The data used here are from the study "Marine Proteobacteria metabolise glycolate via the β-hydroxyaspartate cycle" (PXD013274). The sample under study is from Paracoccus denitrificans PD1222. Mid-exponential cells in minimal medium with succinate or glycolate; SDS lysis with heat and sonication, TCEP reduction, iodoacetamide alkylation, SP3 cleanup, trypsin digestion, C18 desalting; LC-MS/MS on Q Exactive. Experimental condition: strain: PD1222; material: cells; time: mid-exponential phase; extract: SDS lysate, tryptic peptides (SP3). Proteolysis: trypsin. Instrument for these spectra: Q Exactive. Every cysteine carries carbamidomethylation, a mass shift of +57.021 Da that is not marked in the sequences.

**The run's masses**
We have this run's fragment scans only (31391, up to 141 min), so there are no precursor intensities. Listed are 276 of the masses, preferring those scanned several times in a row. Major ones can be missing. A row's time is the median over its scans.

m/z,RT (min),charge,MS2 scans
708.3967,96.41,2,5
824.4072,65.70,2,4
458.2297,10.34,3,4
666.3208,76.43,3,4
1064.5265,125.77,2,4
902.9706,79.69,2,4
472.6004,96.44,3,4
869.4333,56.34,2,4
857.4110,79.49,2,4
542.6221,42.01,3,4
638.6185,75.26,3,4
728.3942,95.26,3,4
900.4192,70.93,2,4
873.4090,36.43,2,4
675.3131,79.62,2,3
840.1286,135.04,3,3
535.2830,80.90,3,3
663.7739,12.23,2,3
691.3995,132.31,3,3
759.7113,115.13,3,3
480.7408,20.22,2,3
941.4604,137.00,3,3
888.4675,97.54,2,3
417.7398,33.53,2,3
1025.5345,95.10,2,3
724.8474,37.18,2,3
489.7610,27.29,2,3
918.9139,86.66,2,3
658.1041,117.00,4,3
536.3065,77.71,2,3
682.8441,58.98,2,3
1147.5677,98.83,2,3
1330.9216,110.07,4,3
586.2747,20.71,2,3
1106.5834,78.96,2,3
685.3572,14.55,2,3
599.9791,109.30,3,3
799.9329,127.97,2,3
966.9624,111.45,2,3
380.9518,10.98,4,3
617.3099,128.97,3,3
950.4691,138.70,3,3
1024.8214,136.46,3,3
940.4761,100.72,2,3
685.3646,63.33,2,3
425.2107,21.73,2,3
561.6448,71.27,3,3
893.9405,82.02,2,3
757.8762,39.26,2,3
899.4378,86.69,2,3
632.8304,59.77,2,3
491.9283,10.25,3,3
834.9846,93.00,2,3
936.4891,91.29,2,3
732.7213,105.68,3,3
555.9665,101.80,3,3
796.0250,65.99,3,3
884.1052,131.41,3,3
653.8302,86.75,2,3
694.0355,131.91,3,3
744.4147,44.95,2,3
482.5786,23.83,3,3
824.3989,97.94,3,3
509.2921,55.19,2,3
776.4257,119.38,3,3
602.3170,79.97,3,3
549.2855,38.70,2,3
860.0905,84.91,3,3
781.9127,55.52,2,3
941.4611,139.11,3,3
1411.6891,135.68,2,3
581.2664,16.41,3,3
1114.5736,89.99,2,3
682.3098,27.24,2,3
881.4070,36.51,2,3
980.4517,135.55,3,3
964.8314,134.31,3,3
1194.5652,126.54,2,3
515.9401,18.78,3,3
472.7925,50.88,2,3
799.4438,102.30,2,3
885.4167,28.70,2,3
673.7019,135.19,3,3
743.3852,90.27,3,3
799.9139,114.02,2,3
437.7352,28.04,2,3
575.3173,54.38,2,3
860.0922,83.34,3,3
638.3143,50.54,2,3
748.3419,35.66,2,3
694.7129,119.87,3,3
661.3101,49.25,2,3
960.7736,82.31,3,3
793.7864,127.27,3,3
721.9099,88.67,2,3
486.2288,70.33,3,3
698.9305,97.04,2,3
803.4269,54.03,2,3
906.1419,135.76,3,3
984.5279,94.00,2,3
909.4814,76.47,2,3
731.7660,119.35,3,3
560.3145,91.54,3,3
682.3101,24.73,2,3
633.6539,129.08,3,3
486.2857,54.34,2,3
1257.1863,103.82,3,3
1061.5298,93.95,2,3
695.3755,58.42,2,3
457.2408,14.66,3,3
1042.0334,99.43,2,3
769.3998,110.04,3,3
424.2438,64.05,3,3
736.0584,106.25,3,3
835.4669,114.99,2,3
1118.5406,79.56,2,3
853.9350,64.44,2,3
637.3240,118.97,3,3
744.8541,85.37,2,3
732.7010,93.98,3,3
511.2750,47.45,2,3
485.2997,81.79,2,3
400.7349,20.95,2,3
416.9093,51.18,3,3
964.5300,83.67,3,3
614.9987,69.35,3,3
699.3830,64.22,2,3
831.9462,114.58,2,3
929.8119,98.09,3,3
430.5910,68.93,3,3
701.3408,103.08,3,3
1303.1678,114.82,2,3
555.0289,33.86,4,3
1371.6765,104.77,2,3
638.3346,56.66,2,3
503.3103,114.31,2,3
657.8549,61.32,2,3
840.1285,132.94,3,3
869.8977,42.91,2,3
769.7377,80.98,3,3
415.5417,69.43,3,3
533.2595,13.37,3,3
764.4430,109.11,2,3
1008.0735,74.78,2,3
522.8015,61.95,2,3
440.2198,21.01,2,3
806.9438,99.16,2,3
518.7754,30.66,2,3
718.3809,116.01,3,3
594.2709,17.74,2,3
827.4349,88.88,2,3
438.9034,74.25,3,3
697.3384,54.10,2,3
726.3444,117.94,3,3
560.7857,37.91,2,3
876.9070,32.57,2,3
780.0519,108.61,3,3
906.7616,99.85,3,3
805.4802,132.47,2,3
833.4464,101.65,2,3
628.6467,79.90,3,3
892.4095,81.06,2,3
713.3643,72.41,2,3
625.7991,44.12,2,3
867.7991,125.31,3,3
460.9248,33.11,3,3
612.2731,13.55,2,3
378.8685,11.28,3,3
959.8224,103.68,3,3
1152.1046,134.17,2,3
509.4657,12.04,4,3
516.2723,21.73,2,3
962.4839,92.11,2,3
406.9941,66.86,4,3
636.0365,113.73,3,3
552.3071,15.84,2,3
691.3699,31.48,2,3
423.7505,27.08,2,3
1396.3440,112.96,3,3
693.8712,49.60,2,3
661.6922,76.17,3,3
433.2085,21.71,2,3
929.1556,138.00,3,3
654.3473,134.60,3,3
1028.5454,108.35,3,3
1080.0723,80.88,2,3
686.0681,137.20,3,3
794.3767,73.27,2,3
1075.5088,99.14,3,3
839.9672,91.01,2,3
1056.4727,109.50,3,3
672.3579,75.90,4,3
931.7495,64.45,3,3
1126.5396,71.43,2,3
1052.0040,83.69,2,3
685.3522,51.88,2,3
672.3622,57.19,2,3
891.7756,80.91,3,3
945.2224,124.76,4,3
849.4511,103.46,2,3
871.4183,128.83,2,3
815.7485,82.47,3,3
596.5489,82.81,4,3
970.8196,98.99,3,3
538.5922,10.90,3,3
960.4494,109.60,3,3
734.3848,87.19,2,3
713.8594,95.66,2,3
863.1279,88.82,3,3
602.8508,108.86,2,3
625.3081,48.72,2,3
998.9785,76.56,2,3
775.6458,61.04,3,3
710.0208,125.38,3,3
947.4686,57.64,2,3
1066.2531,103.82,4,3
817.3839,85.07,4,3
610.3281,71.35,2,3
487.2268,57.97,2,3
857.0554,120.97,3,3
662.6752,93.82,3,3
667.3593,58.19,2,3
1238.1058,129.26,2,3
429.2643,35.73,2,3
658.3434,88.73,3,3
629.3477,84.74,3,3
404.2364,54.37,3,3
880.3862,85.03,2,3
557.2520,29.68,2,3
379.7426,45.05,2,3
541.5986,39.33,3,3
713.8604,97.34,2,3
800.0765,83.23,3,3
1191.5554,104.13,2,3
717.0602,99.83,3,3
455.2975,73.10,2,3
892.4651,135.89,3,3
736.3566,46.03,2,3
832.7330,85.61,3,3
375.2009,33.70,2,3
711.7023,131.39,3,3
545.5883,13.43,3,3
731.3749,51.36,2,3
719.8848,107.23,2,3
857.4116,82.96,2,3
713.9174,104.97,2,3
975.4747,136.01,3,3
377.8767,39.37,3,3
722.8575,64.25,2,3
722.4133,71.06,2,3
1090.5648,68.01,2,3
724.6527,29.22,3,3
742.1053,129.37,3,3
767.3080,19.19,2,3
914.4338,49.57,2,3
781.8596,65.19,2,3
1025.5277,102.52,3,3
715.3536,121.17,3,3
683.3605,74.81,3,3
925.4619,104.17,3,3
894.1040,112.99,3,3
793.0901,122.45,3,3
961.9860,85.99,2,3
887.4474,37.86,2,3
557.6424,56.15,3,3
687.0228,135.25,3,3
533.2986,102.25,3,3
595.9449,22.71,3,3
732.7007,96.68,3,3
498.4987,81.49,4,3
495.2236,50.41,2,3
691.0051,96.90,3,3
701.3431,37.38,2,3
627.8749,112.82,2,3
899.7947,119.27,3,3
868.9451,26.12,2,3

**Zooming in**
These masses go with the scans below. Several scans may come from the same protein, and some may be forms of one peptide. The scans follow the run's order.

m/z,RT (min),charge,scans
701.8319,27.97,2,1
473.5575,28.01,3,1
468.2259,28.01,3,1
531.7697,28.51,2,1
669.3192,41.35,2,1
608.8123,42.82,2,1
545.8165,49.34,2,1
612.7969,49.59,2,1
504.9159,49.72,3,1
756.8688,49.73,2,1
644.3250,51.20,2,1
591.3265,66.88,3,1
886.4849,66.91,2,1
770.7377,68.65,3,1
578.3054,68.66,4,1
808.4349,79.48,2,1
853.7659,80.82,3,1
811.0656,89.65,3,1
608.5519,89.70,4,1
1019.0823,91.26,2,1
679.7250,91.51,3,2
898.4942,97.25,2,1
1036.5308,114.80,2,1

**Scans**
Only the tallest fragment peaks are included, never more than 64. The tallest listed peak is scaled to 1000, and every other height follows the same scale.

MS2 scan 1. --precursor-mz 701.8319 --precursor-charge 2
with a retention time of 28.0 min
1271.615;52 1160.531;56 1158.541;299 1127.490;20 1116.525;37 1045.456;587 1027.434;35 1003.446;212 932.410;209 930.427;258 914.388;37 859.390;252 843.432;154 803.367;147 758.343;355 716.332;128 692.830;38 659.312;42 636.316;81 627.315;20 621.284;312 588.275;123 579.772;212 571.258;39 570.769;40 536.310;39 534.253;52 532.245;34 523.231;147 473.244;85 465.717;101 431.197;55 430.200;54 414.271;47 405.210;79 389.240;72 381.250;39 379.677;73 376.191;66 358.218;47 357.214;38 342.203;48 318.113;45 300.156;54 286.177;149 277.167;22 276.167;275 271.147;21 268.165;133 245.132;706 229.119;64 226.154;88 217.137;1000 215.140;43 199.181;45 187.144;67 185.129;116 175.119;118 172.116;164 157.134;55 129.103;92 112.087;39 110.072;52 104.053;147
Call: MLIDATHSEETR
Chance of being right: 0.90
Marked peaks:
ion	m/z
imm. M	104.053
imm. H	110.072
imm. R-NH3	112.087
y1	175.119
a2	217.137
internal ID	229.119
b2	245.132
y2	276.167
internal IDA	300.156
internal LID	342.203
b3	358.218
y6(2+)	379.677
y3	405.210
y7(2+)	430.200
y8(2+)	465.717
b4	473.244
y9(2+)	523.231
y4	534.253
y10-H2O(2+)	570.769
y10-NH3(2+)	571.258
y10(2+)	579.772
y5	621.284
b6-H2O	627.315
y11(2+)	636.316
p-H2O(2+)	692.830
y6	758.343
y7	859.390
y8	930.427
y9	1045.456
y10	1158.541
y11	1271.615

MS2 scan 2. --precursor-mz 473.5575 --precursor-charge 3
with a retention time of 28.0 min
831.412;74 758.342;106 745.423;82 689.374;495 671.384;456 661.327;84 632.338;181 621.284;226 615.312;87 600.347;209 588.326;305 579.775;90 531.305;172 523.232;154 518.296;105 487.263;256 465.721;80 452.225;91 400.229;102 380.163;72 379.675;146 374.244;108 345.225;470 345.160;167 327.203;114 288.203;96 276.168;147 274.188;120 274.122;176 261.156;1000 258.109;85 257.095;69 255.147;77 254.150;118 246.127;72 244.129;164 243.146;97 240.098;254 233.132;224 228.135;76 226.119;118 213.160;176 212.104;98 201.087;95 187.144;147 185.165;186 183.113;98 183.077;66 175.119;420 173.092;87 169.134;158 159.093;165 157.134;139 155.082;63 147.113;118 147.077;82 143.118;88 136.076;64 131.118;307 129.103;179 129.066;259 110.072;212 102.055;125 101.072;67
Compared with scan 1, this peptide measures about 16.00 Da heavier. Shared peaks include scan 1's y1, y2, y5, y6, y6(2+), y8(2+), y9(2+) and y10(2+).
Call: M(ox)LIDATHSEETR
Chance of being right: 0.99
Marked peaks:
ion	m/z
imm. E	102.055
imm. H	110.072
y1	175.119
a2	233.132
y2	276.168
y6(2+)	379.675
p-CH4SO(3+)	452.225
y8(2+)	465.721
y9(2+)	523.232
y10(2+)	579.775
y5	621.284
b6	661.327
y6	758.342

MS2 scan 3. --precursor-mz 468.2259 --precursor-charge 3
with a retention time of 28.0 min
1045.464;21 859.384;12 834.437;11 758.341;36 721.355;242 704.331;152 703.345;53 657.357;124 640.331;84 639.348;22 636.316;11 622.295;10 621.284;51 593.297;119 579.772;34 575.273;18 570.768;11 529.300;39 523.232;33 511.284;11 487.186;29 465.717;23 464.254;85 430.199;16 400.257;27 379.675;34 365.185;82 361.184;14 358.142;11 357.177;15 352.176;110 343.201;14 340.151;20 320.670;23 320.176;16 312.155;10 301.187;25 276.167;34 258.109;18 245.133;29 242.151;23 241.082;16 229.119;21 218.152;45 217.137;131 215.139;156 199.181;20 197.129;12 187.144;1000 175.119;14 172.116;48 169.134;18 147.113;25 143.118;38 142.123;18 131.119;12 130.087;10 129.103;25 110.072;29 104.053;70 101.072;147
Same neutral mass as scan 1, in a different charge state and at about the same time. Recurring here: that scan's y6(2+), y7, y7(2+), y8(2+), y9, y9(2+), y10(2+) and y11(2+).
Call: MLIDATHSEETR
Chance of being right: 0.99
Marked peaks:
ion	m/z
imm. M	104.053
imm. H	110.072
y1	175.119
a2	217.137
b2	245.133
y2	276.167
y6(2+)	379.675
y7(2+)	430.199
y8(2+)	465.717
y9(2+)	523.232
y10-H2O(2+)	570.768
y10(2+)	579.772
y5	621.284
y11(2+)	636.316
y6	758.341
y7	859.384
y9	1045.464
Probably co-isolated: TLQEVM(ox)AK (2+), giving y1 147.113, b2 215.139, y2 218.152, b3 343.201, y3 365.185, y4 464.254, y5 593.297, y6 721.355, y7 834.437

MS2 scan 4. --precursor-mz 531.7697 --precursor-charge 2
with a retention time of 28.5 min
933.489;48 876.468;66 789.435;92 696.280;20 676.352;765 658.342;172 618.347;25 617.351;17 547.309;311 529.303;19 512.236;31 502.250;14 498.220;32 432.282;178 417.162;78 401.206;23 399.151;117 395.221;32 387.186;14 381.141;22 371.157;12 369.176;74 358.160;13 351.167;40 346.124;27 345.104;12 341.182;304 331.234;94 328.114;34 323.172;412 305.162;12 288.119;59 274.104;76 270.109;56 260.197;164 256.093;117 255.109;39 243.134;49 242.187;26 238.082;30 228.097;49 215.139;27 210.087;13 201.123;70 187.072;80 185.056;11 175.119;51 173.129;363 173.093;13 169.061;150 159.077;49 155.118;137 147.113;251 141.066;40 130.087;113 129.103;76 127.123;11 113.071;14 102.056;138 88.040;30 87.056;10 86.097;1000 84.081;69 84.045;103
Call: EGSIEDTALK
Chance of being right: 0.99
Marked peaks:
ion	m/z
imm. E-H2O	84.045
imm. K-NH3	84.081
imm. L/I	86.097
imm. D	88.040
a1	102.056
y1-H2O	129.103
y1-NH3	130.087
y1	147.113
a2	159.077
b2-H2O	169.061
internal TA	173.093
internal SI-CO	173.129
b2	187.072
internal SI	201.123
internal IE-CO	215.139
y2-H2O	242.187
internal IE	243.134
b3-H2O	256.093
y2	260.197
internal DTA-H2O	270.109
b3	274.104
internal DTA	288.119
internal EDT-H2O	328.114
y3	331.234
internal EDT	346.124
internal IED	358.160
b4-H2O	369.176
b4	387.186
y7(2+)	395.221
internal DTAL	401.206
internal EDTA	417.162
y4	432.282
b5-H2O	498.220
y5-H2O	529.303
y5	547.309
y6-H2O	658.342
y6	676.352
y7	789.435
y8	876.468
y9	933.489

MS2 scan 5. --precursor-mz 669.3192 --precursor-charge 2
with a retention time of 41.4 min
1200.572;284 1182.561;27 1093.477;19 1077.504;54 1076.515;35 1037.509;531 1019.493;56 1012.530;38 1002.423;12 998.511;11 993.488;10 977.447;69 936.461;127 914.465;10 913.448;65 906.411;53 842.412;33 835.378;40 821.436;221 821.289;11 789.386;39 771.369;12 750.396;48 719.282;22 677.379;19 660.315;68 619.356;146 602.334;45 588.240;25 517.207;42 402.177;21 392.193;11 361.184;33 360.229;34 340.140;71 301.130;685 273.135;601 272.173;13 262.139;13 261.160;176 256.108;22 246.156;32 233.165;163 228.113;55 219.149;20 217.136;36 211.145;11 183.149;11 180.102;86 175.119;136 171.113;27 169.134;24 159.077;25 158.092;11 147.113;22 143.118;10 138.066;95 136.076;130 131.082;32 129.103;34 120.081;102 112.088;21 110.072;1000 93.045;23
Call: HYTDAMPLYAR
Chance of being right: 0.99
Marked peaks:
ion	m/z
imm. H	110.072
imm. R-NH3	112.088
imm. Y	136.076
y1-NH3	158.092
y1	175.119
internal PL-CO	183.149
internal PL	211.145
y2	246.156
a2	273.135
b2	301.130
y3-NH3	392.193
b3	402.177
b4	517.207
b5	588.240
y5-NH3	602.334
y5	619.356
p-H2O(2+)	660.315
b6	719.282
y6	750.396
y7	821.436
y8	936.461
y9-H2O	1019.493
y9	1037.509
y10-H2O	1182.561
y10	1200.572

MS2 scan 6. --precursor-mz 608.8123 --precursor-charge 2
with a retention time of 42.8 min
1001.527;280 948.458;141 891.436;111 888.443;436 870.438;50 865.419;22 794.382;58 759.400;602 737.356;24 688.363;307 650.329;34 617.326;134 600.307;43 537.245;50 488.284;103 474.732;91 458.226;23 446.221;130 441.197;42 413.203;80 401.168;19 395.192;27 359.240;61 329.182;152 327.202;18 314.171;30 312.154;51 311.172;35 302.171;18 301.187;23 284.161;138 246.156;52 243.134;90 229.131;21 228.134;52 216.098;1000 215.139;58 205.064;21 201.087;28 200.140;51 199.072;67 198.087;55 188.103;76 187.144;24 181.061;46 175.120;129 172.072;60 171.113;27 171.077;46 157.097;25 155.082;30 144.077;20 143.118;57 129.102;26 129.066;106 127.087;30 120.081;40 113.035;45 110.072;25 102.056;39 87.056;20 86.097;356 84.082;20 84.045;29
Call: TNLEAAEEIAR
Chance of being right: 0.99
Marked peaks:
ion	m/z
imm. E-H2O	84.045
imm. L/I	86.097
imm. N	87.056
imm. E	102.056
y1	175.120
a2	188.103
b2-H2O	198.087
b2-NH3	199.072
internal NL-CO	200.140
internal EA	201.087
internal LE-CO	215.139
b2	216.098
internal NL	228.134
y2-NH3	229.131
internal LE	243.134
y2	246.156
a3	301.187
b3-H2O	311.172
b3-NH3	312.154
internal LEA	314.171
b3	329.182
y3	359.240
internal EAAE	401.168
b4-NH3	441.197
b4	458.226
y4	488.284
y5	617.326
y6	688.363
y7	759.400
y8-H2O	870.438
y8	888.443
y9	1001.527
Probably co-isolated: VGIGPGSICTTR (2+), giving b2 157.097, b4 327.202, y4 537.245, y5 650.329, y6 737.356, y7 794.382, y8 891.436, y9 948.458

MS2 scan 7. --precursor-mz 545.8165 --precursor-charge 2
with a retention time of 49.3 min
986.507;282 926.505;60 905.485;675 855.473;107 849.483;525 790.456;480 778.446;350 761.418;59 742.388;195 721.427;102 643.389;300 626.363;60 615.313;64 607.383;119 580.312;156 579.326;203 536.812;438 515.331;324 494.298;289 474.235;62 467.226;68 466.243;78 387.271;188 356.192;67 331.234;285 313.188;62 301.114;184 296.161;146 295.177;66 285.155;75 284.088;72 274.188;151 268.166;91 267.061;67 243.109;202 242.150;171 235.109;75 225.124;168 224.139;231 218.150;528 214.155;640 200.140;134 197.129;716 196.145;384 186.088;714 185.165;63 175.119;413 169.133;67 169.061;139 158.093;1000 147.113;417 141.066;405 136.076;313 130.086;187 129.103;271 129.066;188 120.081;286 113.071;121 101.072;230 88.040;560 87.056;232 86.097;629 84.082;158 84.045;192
Call: QLAGNIYLAK
Chance of being right: 0.99
Marked peaks:
ion	m/z
imm. Q-NH3	84.045
imm. K-NH3	84.082
imm. L/I	86.097
imm. N	87.056
a1	101.072
internal AG	129.066
y1-H2O	129.103
y1-NH3	130.086
imm. Y	136.076
y1	147.113
y2-H2O	200.140
a2	214.155
y2	218.150
b2-H2O	224.139
b2-NH3	225.124
b2	242.150
internal AGN	243.109
internal GNI	285.155
b3-H2O	295.177
b3-NH3	296.161
b3	313.188
y3	331.234
internal LAGN	356.192
b5-H2O	466.243
b5-NH3	467.226
y4	494.298
p-H2O(2+)	536.812
b6-H2O	579.326
b6-NH3	580.312
y5	607.383
y6	721.427
b7-H2O	742.388
y7-NH3	761.418
y7	778.446
y8	849.483
b8-H2O	855.473
b9-H2O	926.505
Probably co-isolated: NADFQQLVR (2+), giving y1 175.119, b2 186.088, y2 274.188, b3 301.114, y3 387.271, y4 515.331, y5 643.389, y6 790.456, y7 905.485

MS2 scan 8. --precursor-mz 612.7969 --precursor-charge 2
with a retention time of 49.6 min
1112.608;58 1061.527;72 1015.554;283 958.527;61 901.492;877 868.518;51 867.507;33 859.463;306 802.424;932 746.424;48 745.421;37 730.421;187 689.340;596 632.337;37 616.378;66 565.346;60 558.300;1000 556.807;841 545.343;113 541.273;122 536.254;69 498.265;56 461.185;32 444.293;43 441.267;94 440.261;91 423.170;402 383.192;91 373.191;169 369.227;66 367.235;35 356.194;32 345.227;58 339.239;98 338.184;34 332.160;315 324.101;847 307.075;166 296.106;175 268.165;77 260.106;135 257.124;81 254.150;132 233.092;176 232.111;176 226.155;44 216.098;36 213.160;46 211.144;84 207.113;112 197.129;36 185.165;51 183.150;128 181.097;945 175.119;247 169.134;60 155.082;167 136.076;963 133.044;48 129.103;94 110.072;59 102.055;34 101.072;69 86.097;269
Call: YCVLMPNTAR
Chance of being right: 0.99
Marked peaks:
ion	m/z
imm. L/I	86.097
imm. C(cam)	133.044
imm. Y	136.076
y1	175.119
internal VL-CO	185.165
internal VL	213.160
internal NT	216.098
internal CV-CO	232.111
internal CV	260.106
a2	296.106
b2	324.101
internal CVL	373.191
b3	423.170
b4	536.254
y5-NH3	541.273
y5	558.300
y6	689.340
y7	802.424
y8	901.492
y9	1061.527

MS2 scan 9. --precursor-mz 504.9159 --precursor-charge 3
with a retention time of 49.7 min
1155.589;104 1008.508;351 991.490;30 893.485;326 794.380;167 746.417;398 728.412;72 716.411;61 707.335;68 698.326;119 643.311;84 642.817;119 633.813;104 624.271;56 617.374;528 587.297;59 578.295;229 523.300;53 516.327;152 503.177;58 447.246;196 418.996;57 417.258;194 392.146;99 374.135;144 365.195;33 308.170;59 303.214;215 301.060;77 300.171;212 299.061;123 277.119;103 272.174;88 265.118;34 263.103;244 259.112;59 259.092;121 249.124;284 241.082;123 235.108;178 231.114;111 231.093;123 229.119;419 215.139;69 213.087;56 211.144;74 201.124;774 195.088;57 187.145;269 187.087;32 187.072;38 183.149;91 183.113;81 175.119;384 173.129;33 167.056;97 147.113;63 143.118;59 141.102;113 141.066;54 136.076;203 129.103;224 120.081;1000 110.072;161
Call: VEEFDFETVNKR
Chance of being right: 0.99
Marked peaks:
ion	m/z
imm. F	120.081
y1	175.119
a2	201.124
b2	229.119
internal FD-CO	235.108
internal EE-H2O	241.082
internal EF-CO	249.124
internal EE	259.092
internal FD	263.103
internal EF	277.119
y2	303.214
y6-NH3(2+)	365.195
internal EFD-H2O	374.135
internal EFD	392.146
y3	417.258
y7(2+)	447.246
y4	516.327
y9(2+)	578.295
y5	617.374
y10-H2O(2+)	633.813
y10(2+)	642.817
y11-H2O(2+)	698.326
y11(2+)	707.335
y6-H2O	728.412
y6	746.417
y7	893.485
y8-NH3	991.490
y8	1008.508
y9	1155.589

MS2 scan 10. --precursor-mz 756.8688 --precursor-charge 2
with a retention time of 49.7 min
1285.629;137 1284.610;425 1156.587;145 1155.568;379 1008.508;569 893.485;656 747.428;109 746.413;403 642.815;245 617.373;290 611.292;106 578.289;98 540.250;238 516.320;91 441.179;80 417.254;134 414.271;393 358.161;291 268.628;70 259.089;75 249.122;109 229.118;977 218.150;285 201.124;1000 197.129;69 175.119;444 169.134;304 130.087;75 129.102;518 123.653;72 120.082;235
Same neutral mass as scan 9, in a different charge state and at about the same time. Recurring here: scan 9's y4, y5, y6, y7, y8, y9, y9(2+) and y10(2+).
Call: VEEFDFETVNKR
Chance of being right: 0.99
Marked peaks:
ion	m/z
imm. F	120.082
y1	175.119
a2	201.124
b2	229.118
b3	358.161
y3	417.254
y4	516.320
y9(2+)	578.289
y5	617.373
y10(2+)	642.815
y6	746.413
y7	893.485
y8	1008.508
y9	1155.568
y10	1284.610

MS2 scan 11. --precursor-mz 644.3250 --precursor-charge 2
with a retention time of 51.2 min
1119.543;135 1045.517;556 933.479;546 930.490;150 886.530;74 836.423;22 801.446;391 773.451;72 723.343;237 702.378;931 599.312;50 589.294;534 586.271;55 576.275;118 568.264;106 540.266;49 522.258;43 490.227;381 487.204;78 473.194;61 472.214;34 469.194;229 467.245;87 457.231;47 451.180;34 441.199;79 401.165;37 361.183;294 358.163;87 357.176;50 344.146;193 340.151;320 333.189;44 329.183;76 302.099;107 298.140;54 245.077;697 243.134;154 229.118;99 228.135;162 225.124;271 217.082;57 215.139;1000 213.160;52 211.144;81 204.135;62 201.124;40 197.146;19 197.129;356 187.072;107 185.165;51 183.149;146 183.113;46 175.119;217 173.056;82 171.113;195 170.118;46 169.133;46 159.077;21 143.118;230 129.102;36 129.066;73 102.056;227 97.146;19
Call: EIDEVLVEGER
Chance of being right: 0.99
Marked peaks:
ion	m/z
a1	102.056
internal EG-CO	159.077
y1	175.119
internal VL-CO	185.165
internal EG	187.072
internal ID-CO	201.124
internal VL	213.160
a2	215.139
internal DE-CO	217.082
b2-H2O	225.124
internal ID	229.118
b2	243.134
internal DE	245.077
b3-H2O	340.151
internal DEV	344.146
b3	358.163
y3	361.183
y8-NH3(2+)	457.231
b4-H2O	469.194
y4-H2O	472.214
b4	487.204
y4	490.227
b5-H2O	568.264
b5	586.271
y5	589.294
y6	702.378
y7	801.446
y8	930.490
y9	1045.517

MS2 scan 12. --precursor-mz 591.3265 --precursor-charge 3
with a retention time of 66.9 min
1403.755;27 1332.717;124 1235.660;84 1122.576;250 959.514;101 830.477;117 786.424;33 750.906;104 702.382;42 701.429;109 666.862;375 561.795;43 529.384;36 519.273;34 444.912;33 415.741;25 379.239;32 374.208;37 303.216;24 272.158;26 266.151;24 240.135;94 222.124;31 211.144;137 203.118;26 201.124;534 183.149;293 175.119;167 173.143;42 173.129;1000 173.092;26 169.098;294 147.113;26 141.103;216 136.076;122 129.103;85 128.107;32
Call: SIAPAPIYEEGDLIKR
Chance of being right: 0.99
Marked peaks:
ion	m/z
imm. Y	136.076
internal AP-CO	141.103
internal AP	169.098
a2	173.129
y1	175.119
internal PI-CO	183.149
b2	201.124
internal PI	211.144
internal APA	240.135
internal PAP	266.151
b3	272.158
y2	303.216
internal PIY	374.208
y7(2+)	415.741
y4	529.384
y9(2+)	561.795
y11(2+)	666.862
y6	701.429
y12(2+)	702.382
y13(2+)	750.906
y14(2+)	786.424
y7	830.477
y8	959.514
y9	1122.576
y10	1235.660
y11	1332.717
y12	1403.755

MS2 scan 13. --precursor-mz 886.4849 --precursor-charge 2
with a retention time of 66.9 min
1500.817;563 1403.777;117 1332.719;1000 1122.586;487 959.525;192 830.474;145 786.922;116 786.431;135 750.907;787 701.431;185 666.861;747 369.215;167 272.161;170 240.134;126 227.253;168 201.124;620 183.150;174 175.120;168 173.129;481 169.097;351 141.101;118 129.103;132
Same neutral mass as scan 12, in a different charge state and at about the same time. The peaks in common include that scan's y7, y8, y9, y11, y11(2+), y12, y13(2+) and y14(2+).
Call: SIAPAPIYEEGDLIKR
Chance of being right: 0.99
Marked peaks:
ion	m/z
internal AP-CO	141.101
internal AP	169.097
a2	173.129
y1	175.120
b2	201.124
internal APA	240.134
b3	272.161
b4	369.215
y11(2+)	666.861
y6	701.431
y13(2+)	750.907
y14(2+)	786.431
y7	830.474
y8	959.525
y9	1122.586
y11	1332.719
y12	1403.777
y13	1500.817

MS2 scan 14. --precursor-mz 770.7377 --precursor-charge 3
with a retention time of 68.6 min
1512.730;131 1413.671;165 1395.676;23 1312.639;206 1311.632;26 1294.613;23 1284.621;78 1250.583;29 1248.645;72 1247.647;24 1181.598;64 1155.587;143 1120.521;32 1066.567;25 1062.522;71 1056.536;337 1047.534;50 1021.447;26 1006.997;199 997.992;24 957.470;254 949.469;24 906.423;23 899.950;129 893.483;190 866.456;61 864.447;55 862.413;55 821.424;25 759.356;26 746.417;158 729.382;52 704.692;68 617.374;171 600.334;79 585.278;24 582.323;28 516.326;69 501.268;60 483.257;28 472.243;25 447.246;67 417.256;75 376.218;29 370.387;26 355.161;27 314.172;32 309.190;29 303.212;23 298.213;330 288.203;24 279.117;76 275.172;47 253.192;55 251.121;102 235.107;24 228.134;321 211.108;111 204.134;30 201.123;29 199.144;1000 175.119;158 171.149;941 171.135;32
Against scan 9, this peptide measures about 797.47 Da heavier. The peaks in common include that scan's y2, y3, y4, y5, y6, y7, y7(2+) and y9.
Call: VVVVDGTKVEEFDFETVNKR
Chance of being right: 0.99
Marked peaks:
ion	m/z
a2	171.149
y1	175.119
b2	199.144
internal TV	201.123
b3	298.213
y2	303.212
y5(2+)	309.190
internal VVD	314.172
y3	417.256
y7(2+)	447.246
y4	516.326
y5	617.374
y18(3+)	704.692
y6-NH3	729.382
y6	746.417
y7	893.483
y15(2+)	899.950
y16(2+)	957.470
y17-H2O(2+)	997.992
y17(2+)	1006.997
y18-H2O(2+)	1047.534
y18(2+)	1056.536
y9	1155.587
y10	1284.621
y11	1413.671
y12	1512.730

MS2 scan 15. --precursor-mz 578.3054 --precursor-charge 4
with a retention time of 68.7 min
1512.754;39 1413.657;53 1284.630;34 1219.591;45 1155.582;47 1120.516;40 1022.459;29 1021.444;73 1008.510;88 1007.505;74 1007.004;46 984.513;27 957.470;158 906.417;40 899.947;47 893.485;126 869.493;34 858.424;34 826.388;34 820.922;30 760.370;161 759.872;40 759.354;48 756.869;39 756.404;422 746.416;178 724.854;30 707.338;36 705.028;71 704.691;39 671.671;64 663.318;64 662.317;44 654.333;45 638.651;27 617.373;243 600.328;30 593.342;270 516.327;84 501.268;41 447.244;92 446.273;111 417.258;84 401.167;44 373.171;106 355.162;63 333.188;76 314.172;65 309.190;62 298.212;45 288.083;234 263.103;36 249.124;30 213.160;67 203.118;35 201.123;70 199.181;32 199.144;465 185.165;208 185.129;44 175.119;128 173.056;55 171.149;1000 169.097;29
Same neutral mass as scan 14, in a different charge state and at about the same time. Shared peaks include that scan's y9, y10, y11, y12, y15(2+), y16(2+), y17(2+) and y18(3+).
Call: VVVVDGTKVEEFDFETVNKR
Chance of being right: 0.99
Marked peaks:
ion	m/z
a2	171.149
y1	175.119
b2	199.144
internal TV	201.123
internal FD	263.103
b3	298.212
y5(2+)	309.190
internal VVD	314.172
internal VDGT	373.171
y3	417.258
y7(2+)	447.244
y4	516.327
y5	617.373
y16(3+)	638.651
y17(3+)	671.671
y18(3+)	704.691
y18(3+)+i	705.028
y11(2+)	707.338
y6	746.416
y12(2+)	756.869
y13(2+)	820.922
y7	893.485
y15(2+)	899.947
y16(2+)	957.470
y17(2+)	1007.004
y17(2+)+i	1007.505
y8	1008.510
y9	1155.582
y10	1284.630
y11	1413.657
y12	1512.754
Probably co-isolated: GDDIYFITGR (2+), giving b2 173.056, b3 288.083, y3 333.188, b4 401.167, y4 446.273, y5 593.342, y6 756.404, y7 869.493, y8 984.513

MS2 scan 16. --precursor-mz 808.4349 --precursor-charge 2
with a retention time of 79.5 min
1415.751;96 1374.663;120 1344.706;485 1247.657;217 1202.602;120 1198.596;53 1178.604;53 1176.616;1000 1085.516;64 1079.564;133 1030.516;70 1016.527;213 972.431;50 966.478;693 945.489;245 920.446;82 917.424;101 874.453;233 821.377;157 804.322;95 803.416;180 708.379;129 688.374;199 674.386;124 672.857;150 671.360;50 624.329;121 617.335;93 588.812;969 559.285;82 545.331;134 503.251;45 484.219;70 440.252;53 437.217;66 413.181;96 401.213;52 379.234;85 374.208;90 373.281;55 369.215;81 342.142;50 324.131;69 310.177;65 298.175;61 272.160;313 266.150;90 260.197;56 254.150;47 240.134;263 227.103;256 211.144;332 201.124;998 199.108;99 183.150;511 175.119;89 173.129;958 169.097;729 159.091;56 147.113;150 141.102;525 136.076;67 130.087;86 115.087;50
Relative to scan 13, the neutral mass is about 156.10 Da lighter. The peaks in common include scan 13's b2, b3 and b4. Shifted by that mass, divided by the ion's charge: that scan's y6 to 545.331 (y5 here), y8 to 803.416 (y7 here), y9 to 966.478 (y8 here), y11 to 1176.616 (y10 here), y11(2+) to 588.812 (y10(2+) here).
Call: SIAPAPIYEEGDLIK
Chance of being right: 0.99
Marked peaks:
ion	m/z
y1-NH3	130.087
imm. Y	136.076
internal AP-CO	141.102
y1	147.113
internal AP	169.097
a2	173.129
internal PI-CO	183.150
b2	201.124
internal PI	211.144
internal APA	240.134
b3-H2O	254.150
y2	260.197
internal PAP	266.150
b3	272.160
b4	369.215
y3	373.281
internal PIY	374.208
internal PAPI	379.234
b5	440.252
internal PIYE	503.251
y5	545.331
y10(2+)	588.812
y11(2+)	624.329
y12(2+)	672.857
y13(2+)	708.379
y7	803.416
y8	966.478
y9	1079.564
y10	1176.616
y11	1247.657
y12	1344.706
y13	1415.751

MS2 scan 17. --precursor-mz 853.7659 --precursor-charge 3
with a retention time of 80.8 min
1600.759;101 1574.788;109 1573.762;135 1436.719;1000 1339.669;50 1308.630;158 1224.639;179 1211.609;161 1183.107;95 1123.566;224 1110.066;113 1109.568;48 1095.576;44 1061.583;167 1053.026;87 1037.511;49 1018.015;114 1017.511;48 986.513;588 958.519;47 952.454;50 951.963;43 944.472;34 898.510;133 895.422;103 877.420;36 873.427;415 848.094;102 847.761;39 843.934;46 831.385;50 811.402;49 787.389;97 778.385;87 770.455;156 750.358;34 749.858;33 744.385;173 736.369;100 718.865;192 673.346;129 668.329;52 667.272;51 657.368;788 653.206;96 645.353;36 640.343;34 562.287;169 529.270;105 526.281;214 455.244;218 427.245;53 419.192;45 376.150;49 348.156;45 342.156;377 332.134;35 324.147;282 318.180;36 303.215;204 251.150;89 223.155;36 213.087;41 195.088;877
Call: HGFLAFAEIHPDYYQIPAADRK
Chance of being right: 0.99
Marked peaks:
ion	m/z
b2	195.088
internal PD	213.087
internal IH-CO	223.155
internal IH	251.150
y2	303.215
internal GFL	318.180
b3-H2O	324.147
b3	342.156
internal FAE	348.156
internal PDY	376.150
internal AFAE	419.192
a4	427.245
b4	455.244
b5	526.281
b10(2+)	562.287
y6-NH3	640.343
a6	645.353
y6	657.368
internal PDYYQ	667.272
b12(2+)	668.329
b6	673.346
y12(2+)	718.865
b7	744.385
b13(2+)	749.858
b13(2+)+i	750.358
y7	770.455
y13-H2O(2+)	778.385
y13(2+)	787.389
b14(2+)	831.385
y14(2+)	843.934
p-H2O(3+)	847.761
p-NH3(3+)	848.094
b8	873.427
b15(2+)	895.422
y8	898.510
b16(2+)	951.963
a9	958.519
b9	986.513
y17(2+)	1017.511
y17(2+)+i	1018.015
y18(2+)	1053.026
y9	1061.583
a10	1095.576
y19(2+)	1109.568
y19(2+)+i	1110.066
b10	1123.566
y20(2+)	1183.107
y21(2+)	1211.609
y10	1224.639
y11	1339.669
y12	1436.719
y13	1573.762

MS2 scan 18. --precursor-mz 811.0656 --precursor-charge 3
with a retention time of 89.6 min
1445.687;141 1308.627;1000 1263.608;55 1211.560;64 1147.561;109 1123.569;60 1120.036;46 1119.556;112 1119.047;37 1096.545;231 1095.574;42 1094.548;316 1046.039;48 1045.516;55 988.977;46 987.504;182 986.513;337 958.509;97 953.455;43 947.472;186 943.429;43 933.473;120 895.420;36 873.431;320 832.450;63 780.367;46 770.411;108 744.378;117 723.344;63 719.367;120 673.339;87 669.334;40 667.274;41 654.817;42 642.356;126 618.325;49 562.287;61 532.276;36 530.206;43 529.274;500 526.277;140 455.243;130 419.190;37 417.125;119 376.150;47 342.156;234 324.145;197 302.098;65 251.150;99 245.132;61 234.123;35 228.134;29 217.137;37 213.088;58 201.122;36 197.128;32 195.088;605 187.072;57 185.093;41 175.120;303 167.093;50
Compared with scan 17, the neutral mass is about 128.10 Da lighter. The peaks in common include scan 17's b5, b6, b7, b8, b9, b10, b10(2+) and b15(2+). Moved by the same mass: that scan's y2 to 175.120 (y1 here), y6 to 529.274 (y5 here), y7 to 642.356 (y6 here), y8 to 770.411 (y7 here), y9 to 933.473 (y8 here).
Call: HGFLAFAEIHPDYYQIPAADR
Chance of being right: 0.99
Marked peaks:
ion	m/z
a2	167.093
y1	175.120
internal PD-CO	185.093
internal AD	187.072
b2	195.088
internal PD	213.088
internal IH	251.150
b3-H2O	324.145
b3	342.156
internal PDY	376.150
internal AFAE	419.190
b4	455.243
b5	526.277
y5	529.274
b10(2+)	562.287
y6	642.356
y11(2+)	654.817
internal PDYYQ	667.274
b6	673.339
y12(2+)	723.344
b7	744.378
y7	770.411
b8	873.431
b15(2+)	895.420
y8	933.473
y16(2+)	953.455
a9	958.509
b9	986.513
y17(2+)	988.977
y18(2+)	1045.516
a10	1095.574
y9	1096.545
y19(2+)	1119.047
b20-H2O(2+)	1120.036
b10	1123.569
y20(2+)	1147.561
y10	1211.560
y11	1308.627
y12	1445.687

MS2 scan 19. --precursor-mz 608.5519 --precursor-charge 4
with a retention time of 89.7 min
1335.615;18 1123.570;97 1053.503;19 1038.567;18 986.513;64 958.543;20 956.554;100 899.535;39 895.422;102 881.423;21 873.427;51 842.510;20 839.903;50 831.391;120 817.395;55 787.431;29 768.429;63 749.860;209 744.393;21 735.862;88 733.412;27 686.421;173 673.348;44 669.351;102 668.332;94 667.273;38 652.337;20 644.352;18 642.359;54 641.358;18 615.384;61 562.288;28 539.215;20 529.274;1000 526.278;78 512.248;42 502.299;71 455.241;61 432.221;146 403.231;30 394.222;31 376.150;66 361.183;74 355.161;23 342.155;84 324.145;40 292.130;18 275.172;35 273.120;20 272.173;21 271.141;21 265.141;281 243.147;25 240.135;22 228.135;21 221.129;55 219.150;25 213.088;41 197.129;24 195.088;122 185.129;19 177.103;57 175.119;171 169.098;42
The same neutral mass as scan 18, at another charge and at about the same time. The peaks in common include scan 18's b8, b9, b10, b10(2+), b15(2+), y1, y5 and y6.
Call: HGFLAFAEIHPDYYQIPAADR
Chance of being right: 0.99
Marked peaks:
ion	m/z
internal PA	169.098
y1	175.119
internal LA	185.129
b2	195.088
internal PD	213.088
internal PAA	240.135
y5(2+)	265.141
y2-NH3	273.120
internal YQ	292.130
b3-H2O	324.145
b3	342.155
internal PAAD	355.161
y3	361.183
internal PDY	376.150
y4	432.221
b4	455.241
y5-NH3	512.248
b5	526.278
y5	529.274
internal PDYY	539.215
b10(2+)	562.288
y6	642.359
internal PDYYQ	667.273
b12(2+)	668.332
b6	673.348
b13(2+)	749.860
b14(2+)	831.391
b8	873.427
b15(2+)	895.422
b9	986.513
b10	1123.570

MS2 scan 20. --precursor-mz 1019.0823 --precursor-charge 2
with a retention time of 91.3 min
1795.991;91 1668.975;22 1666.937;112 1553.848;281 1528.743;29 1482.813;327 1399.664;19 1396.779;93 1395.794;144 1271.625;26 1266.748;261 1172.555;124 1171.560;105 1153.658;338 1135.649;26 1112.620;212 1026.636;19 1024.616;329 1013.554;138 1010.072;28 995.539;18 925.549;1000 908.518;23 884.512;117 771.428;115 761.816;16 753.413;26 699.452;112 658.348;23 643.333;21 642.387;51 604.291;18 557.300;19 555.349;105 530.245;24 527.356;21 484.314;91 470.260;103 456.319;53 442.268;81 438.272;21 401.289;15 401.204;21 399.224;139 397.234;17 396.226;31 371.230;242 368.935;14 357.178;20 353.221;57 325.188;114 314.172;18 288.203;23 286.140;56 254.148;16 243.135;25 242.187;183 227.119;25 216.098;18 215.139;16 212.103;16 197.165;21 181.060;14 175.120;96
Call: LKEIASELEVPEGAGLIIR
Chance of being right: 0.99
Marked peaks:
ion	m/z
y1	175.120
internal EI-CO	215.139
b2	242.187
internal EI	243.135
y2	288.203
internal EIA	314.172
b3-H2O	353.221
b3	371.230
internal EIAS	401.204
y3	401.289
internal KEIA	442.268
a4	456.319
b4	484.314
a5	527.356
b5	555.349
b6	642.387
y7	699.452
b7-H2O	753.413
b7	771.428
b8	884.512
y9-NH3	908.518
y9	925.549
b9-H2O	995.539
p-H2O(2+)	1010.072
b9	1013.554
y10	1024.616
b10	1112.620
y11-H2O	1135.649
y11	1153.658
y12	1266.748
y13	1395.794
y14	1482.813
y15	1553.848
y16	1666.937
y17	1795.991

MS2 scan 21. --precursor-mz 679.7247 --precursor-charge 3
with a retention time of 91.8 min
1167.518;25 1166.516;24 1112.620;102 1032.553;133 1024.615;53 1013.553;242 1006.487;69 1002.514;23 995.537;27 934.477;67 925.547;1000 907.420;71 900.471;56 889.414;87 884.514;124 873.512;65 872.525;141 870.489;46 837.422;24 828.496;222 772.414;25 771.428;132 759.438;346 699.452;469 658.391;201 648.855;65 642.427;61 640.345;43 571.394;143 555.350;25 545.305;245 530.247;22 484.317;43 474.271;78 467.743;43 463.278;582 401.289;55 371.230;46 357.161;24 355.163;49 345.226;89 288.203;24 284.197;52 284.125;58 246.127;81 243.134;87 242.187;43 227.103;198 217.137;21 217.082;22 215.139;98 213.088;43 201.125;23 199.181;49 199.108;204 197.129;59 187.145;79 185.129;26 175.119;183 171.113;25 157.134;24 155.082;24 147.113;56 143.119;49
Same neutral mass as scan 20, at another charge. The peaks in common include scan 20's b9, b10, y1, y2, y3, y7, y9 and y10.
Call: LKEIASELEVPEGAGLIIR
Chance of being right: 0.99
Marked peaks:
ion	m/z
internal GL-CO	143.119
internal IA-CO	157.134
internal GL	171.113
y1	175.119
internal IA	185.129
internal VP	197.129
internal PE-CO	199.108
internal EI-CO	215.139
internal SE	217.082
internal PE	227.103
b2	242.187
internal EI	243.134
internal PEG	284.125
internal GLI	284.197
y2	288.203
internal PEGA	355.163
b3	371.230
y3	401.289
y9(2+)	463.278
b4	484.317
b5	555.350
y5	571.394
y6	642.427
y7	699.452
b7	771.428
y8	828.496
b8	884.514
y9	925.547
b9-H2O	995.537
b9	1013.553
y10	1024.615
b10	1112.620

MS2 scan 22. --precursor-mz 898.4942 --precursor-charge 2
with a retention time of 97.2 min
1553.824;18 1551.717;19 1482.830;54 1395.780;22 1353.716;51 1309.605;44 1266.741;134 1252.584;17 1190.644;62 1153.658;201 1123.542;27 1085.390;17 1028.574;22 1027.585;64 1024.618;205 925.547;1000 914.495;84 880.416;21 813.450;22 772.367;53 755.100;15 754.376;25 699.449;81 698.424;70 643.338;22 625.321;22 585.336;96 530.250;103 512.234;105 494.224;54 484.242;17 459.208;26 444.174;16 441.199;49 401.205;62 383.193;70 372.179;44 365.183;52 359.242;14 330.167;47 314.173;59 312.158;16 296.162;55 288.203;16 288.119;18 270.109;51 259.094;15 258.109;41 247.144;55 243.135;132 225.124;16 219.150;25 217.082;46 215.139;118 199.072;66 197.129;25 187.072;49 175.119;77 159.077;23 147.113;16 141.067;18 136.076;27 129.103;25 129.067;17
Relative to scan 20, the neutral mass is about 241.18 Da lighter. The peaks in common include scan 20's y7, y9, y10, y11, y12, y13, y14 and y15. Moved by the same mass: that scan's b4 to 243.135 (b2 here), b5 to 314.173 (b3 here), b6 to 401.205 (b4 here), b7 to 530.250 (b5 here), b8 to 643.338 (b6 here).
Call: EIASELEVPEGAGLIIR
Chance of being right: 0.99
Marked peaks:
ion	m/z
internal GA	129.067
internal AS-H2O	141.067
internal AS	159.077
y1	175.119
internal EG	187.072
internal VP	197.129
internal SE-H2O	199.072
a2	215.139
internal SE	217.082
b2-H2O	225.124
b2	243.135
internal EGA	258.109
internal ASE-H2O	270.109
internal ASE	288.119
y2	288.203
b3-H2O	296.162
internal SEL-H2O	312.158
b3	314.173
internal SEL	330.167
internal ELE	372.179
b4-H2O	383.193
b4	401.205
internal SELE	459.208
b5-H2O	512.234
b5	530.250
b6-H2O	625.321
b6	643.338
y7	699.449
b7-H2O	754.376
b7	772.367
y9	925.547
y10	1024.618
y11	1153.658
y12	1266.741
y13	1395.780
y14	1482.830
y15	1553.824

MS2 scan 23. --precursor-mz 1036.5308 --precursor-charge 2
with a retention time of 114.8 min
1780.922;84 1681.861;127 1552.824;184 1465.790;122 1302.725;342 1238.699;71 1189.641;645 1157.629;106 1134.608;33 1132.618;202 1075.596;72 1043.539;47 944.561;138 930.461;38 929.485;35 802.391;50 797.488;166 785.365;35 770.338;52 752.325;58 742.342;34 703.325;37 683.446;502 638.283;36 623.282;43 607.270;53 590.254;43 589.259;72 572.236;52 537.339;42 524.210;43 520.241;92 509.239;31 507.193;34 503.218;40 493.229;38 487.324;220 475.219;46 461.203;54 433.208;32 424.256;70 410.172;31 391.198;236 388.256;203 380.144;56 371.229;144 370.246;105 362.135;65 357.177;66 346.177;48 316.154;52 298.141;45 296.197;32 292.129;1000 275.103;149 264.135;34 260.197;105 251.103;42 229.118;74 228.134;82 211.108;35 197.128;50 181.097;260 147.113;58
Call: YQVESYLGGMFNPVVQLK
Chance of being right: 0.99
Marked peaks:
ion	m/z
y1	147.113
internal PV	197.128
internal VE-H2O	211.108
internal QV	228.134
internal VE	229.118
internal SY	251.103
y2	260.197
a2	264.135
b2-NH3	275.103
b2	292.129
internal PVV	296.197
internal QVE	357.177
internal ESY-H2O	362.135
y3-H2O	370.246
y3-NH3	371.229
internal ESY	380.144
y3	388.256
b3	391.198
internal PVVQ	424.256
y4	487.324
internal ESYL	493.229
b4-NH3	503.218
b4	520.241
internal PVVQL	537.339
b5-H2O	589.259
b5	607.270
y6	683.446
a6	742.342
b6-H2O	752.325
b6	770.338
y7	797.488
y8	944.561
y9	1075.596
y10	1132.618
y11	1189.641
y12	1302.725
y13	1465.790
y14	1552.824
y15	1681.861
y16	1780.922

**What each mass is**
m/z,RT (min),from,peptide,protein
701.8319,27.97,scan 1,MLIDATHSEETR,rne
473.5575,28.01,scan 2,M(ox)LIDATHSEETR,rne
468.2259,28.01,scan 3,MLIDATHSEETR,rne
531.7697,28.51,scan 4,EGSIEDTALK,rne
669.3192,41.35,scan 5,HYTDAMPLYAR,rne
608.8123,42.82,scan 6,TNLEAAEEIAR,rne
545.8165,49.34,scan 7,QLAGNIYLAK,rne
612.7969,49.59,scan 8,YCVLMPNTAR,rne
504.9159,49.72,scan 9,VEEFDFETVNKR,rne
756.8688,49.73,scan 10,VEEFDFETVNKR,rne
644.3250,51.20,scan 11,EIDEVLVEGER,rne
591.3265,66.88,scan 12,SIAPAPIYEEGDLIKR,rne
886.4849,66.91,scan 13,SIAPAPIYEEGDLIKR,rne
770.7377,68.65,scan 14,VVVVDGTKVEEFDFETVNKR,rne
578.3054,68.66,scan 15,VVVVDGTKVEEFDFETVNKR,rne
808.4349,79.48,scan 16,SIAPAPIYEEGDLIK,rne
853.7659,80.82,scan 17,HGFLAFAEIHPDYYQIPAADRK,rne
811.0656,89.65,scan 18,HGFLAFAEIHPDYYQIPAADR,rne
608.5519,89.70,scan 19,HGFLAFAEIHPDYYQIPAADR,rne
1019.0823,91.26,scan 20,LKEIASELEVPEGAGLIIR,rne
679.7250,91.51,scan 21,LKEIASELEVPEGAGLIIR,rne
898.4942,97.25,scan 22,EIASELEVPEGAGLIIR,rne
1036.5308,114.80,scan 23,YQVESYLGGMFNPVVQLK,rne

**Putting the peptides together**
- Scans 1, 2, 3, 4, 5, 6, 7, 8, 9, 10, 11, 12, 13, 14, 15, 16, 17, 18, 19, 20, 21, 22 and 23: 16 peptides of Ribonuclease E (rne, A1B6A5). These scans cover residues 5-46, 66-87, 246-255, 272-290, 322-337, 346-356, 378-406 and 432-452 of its 869 residues.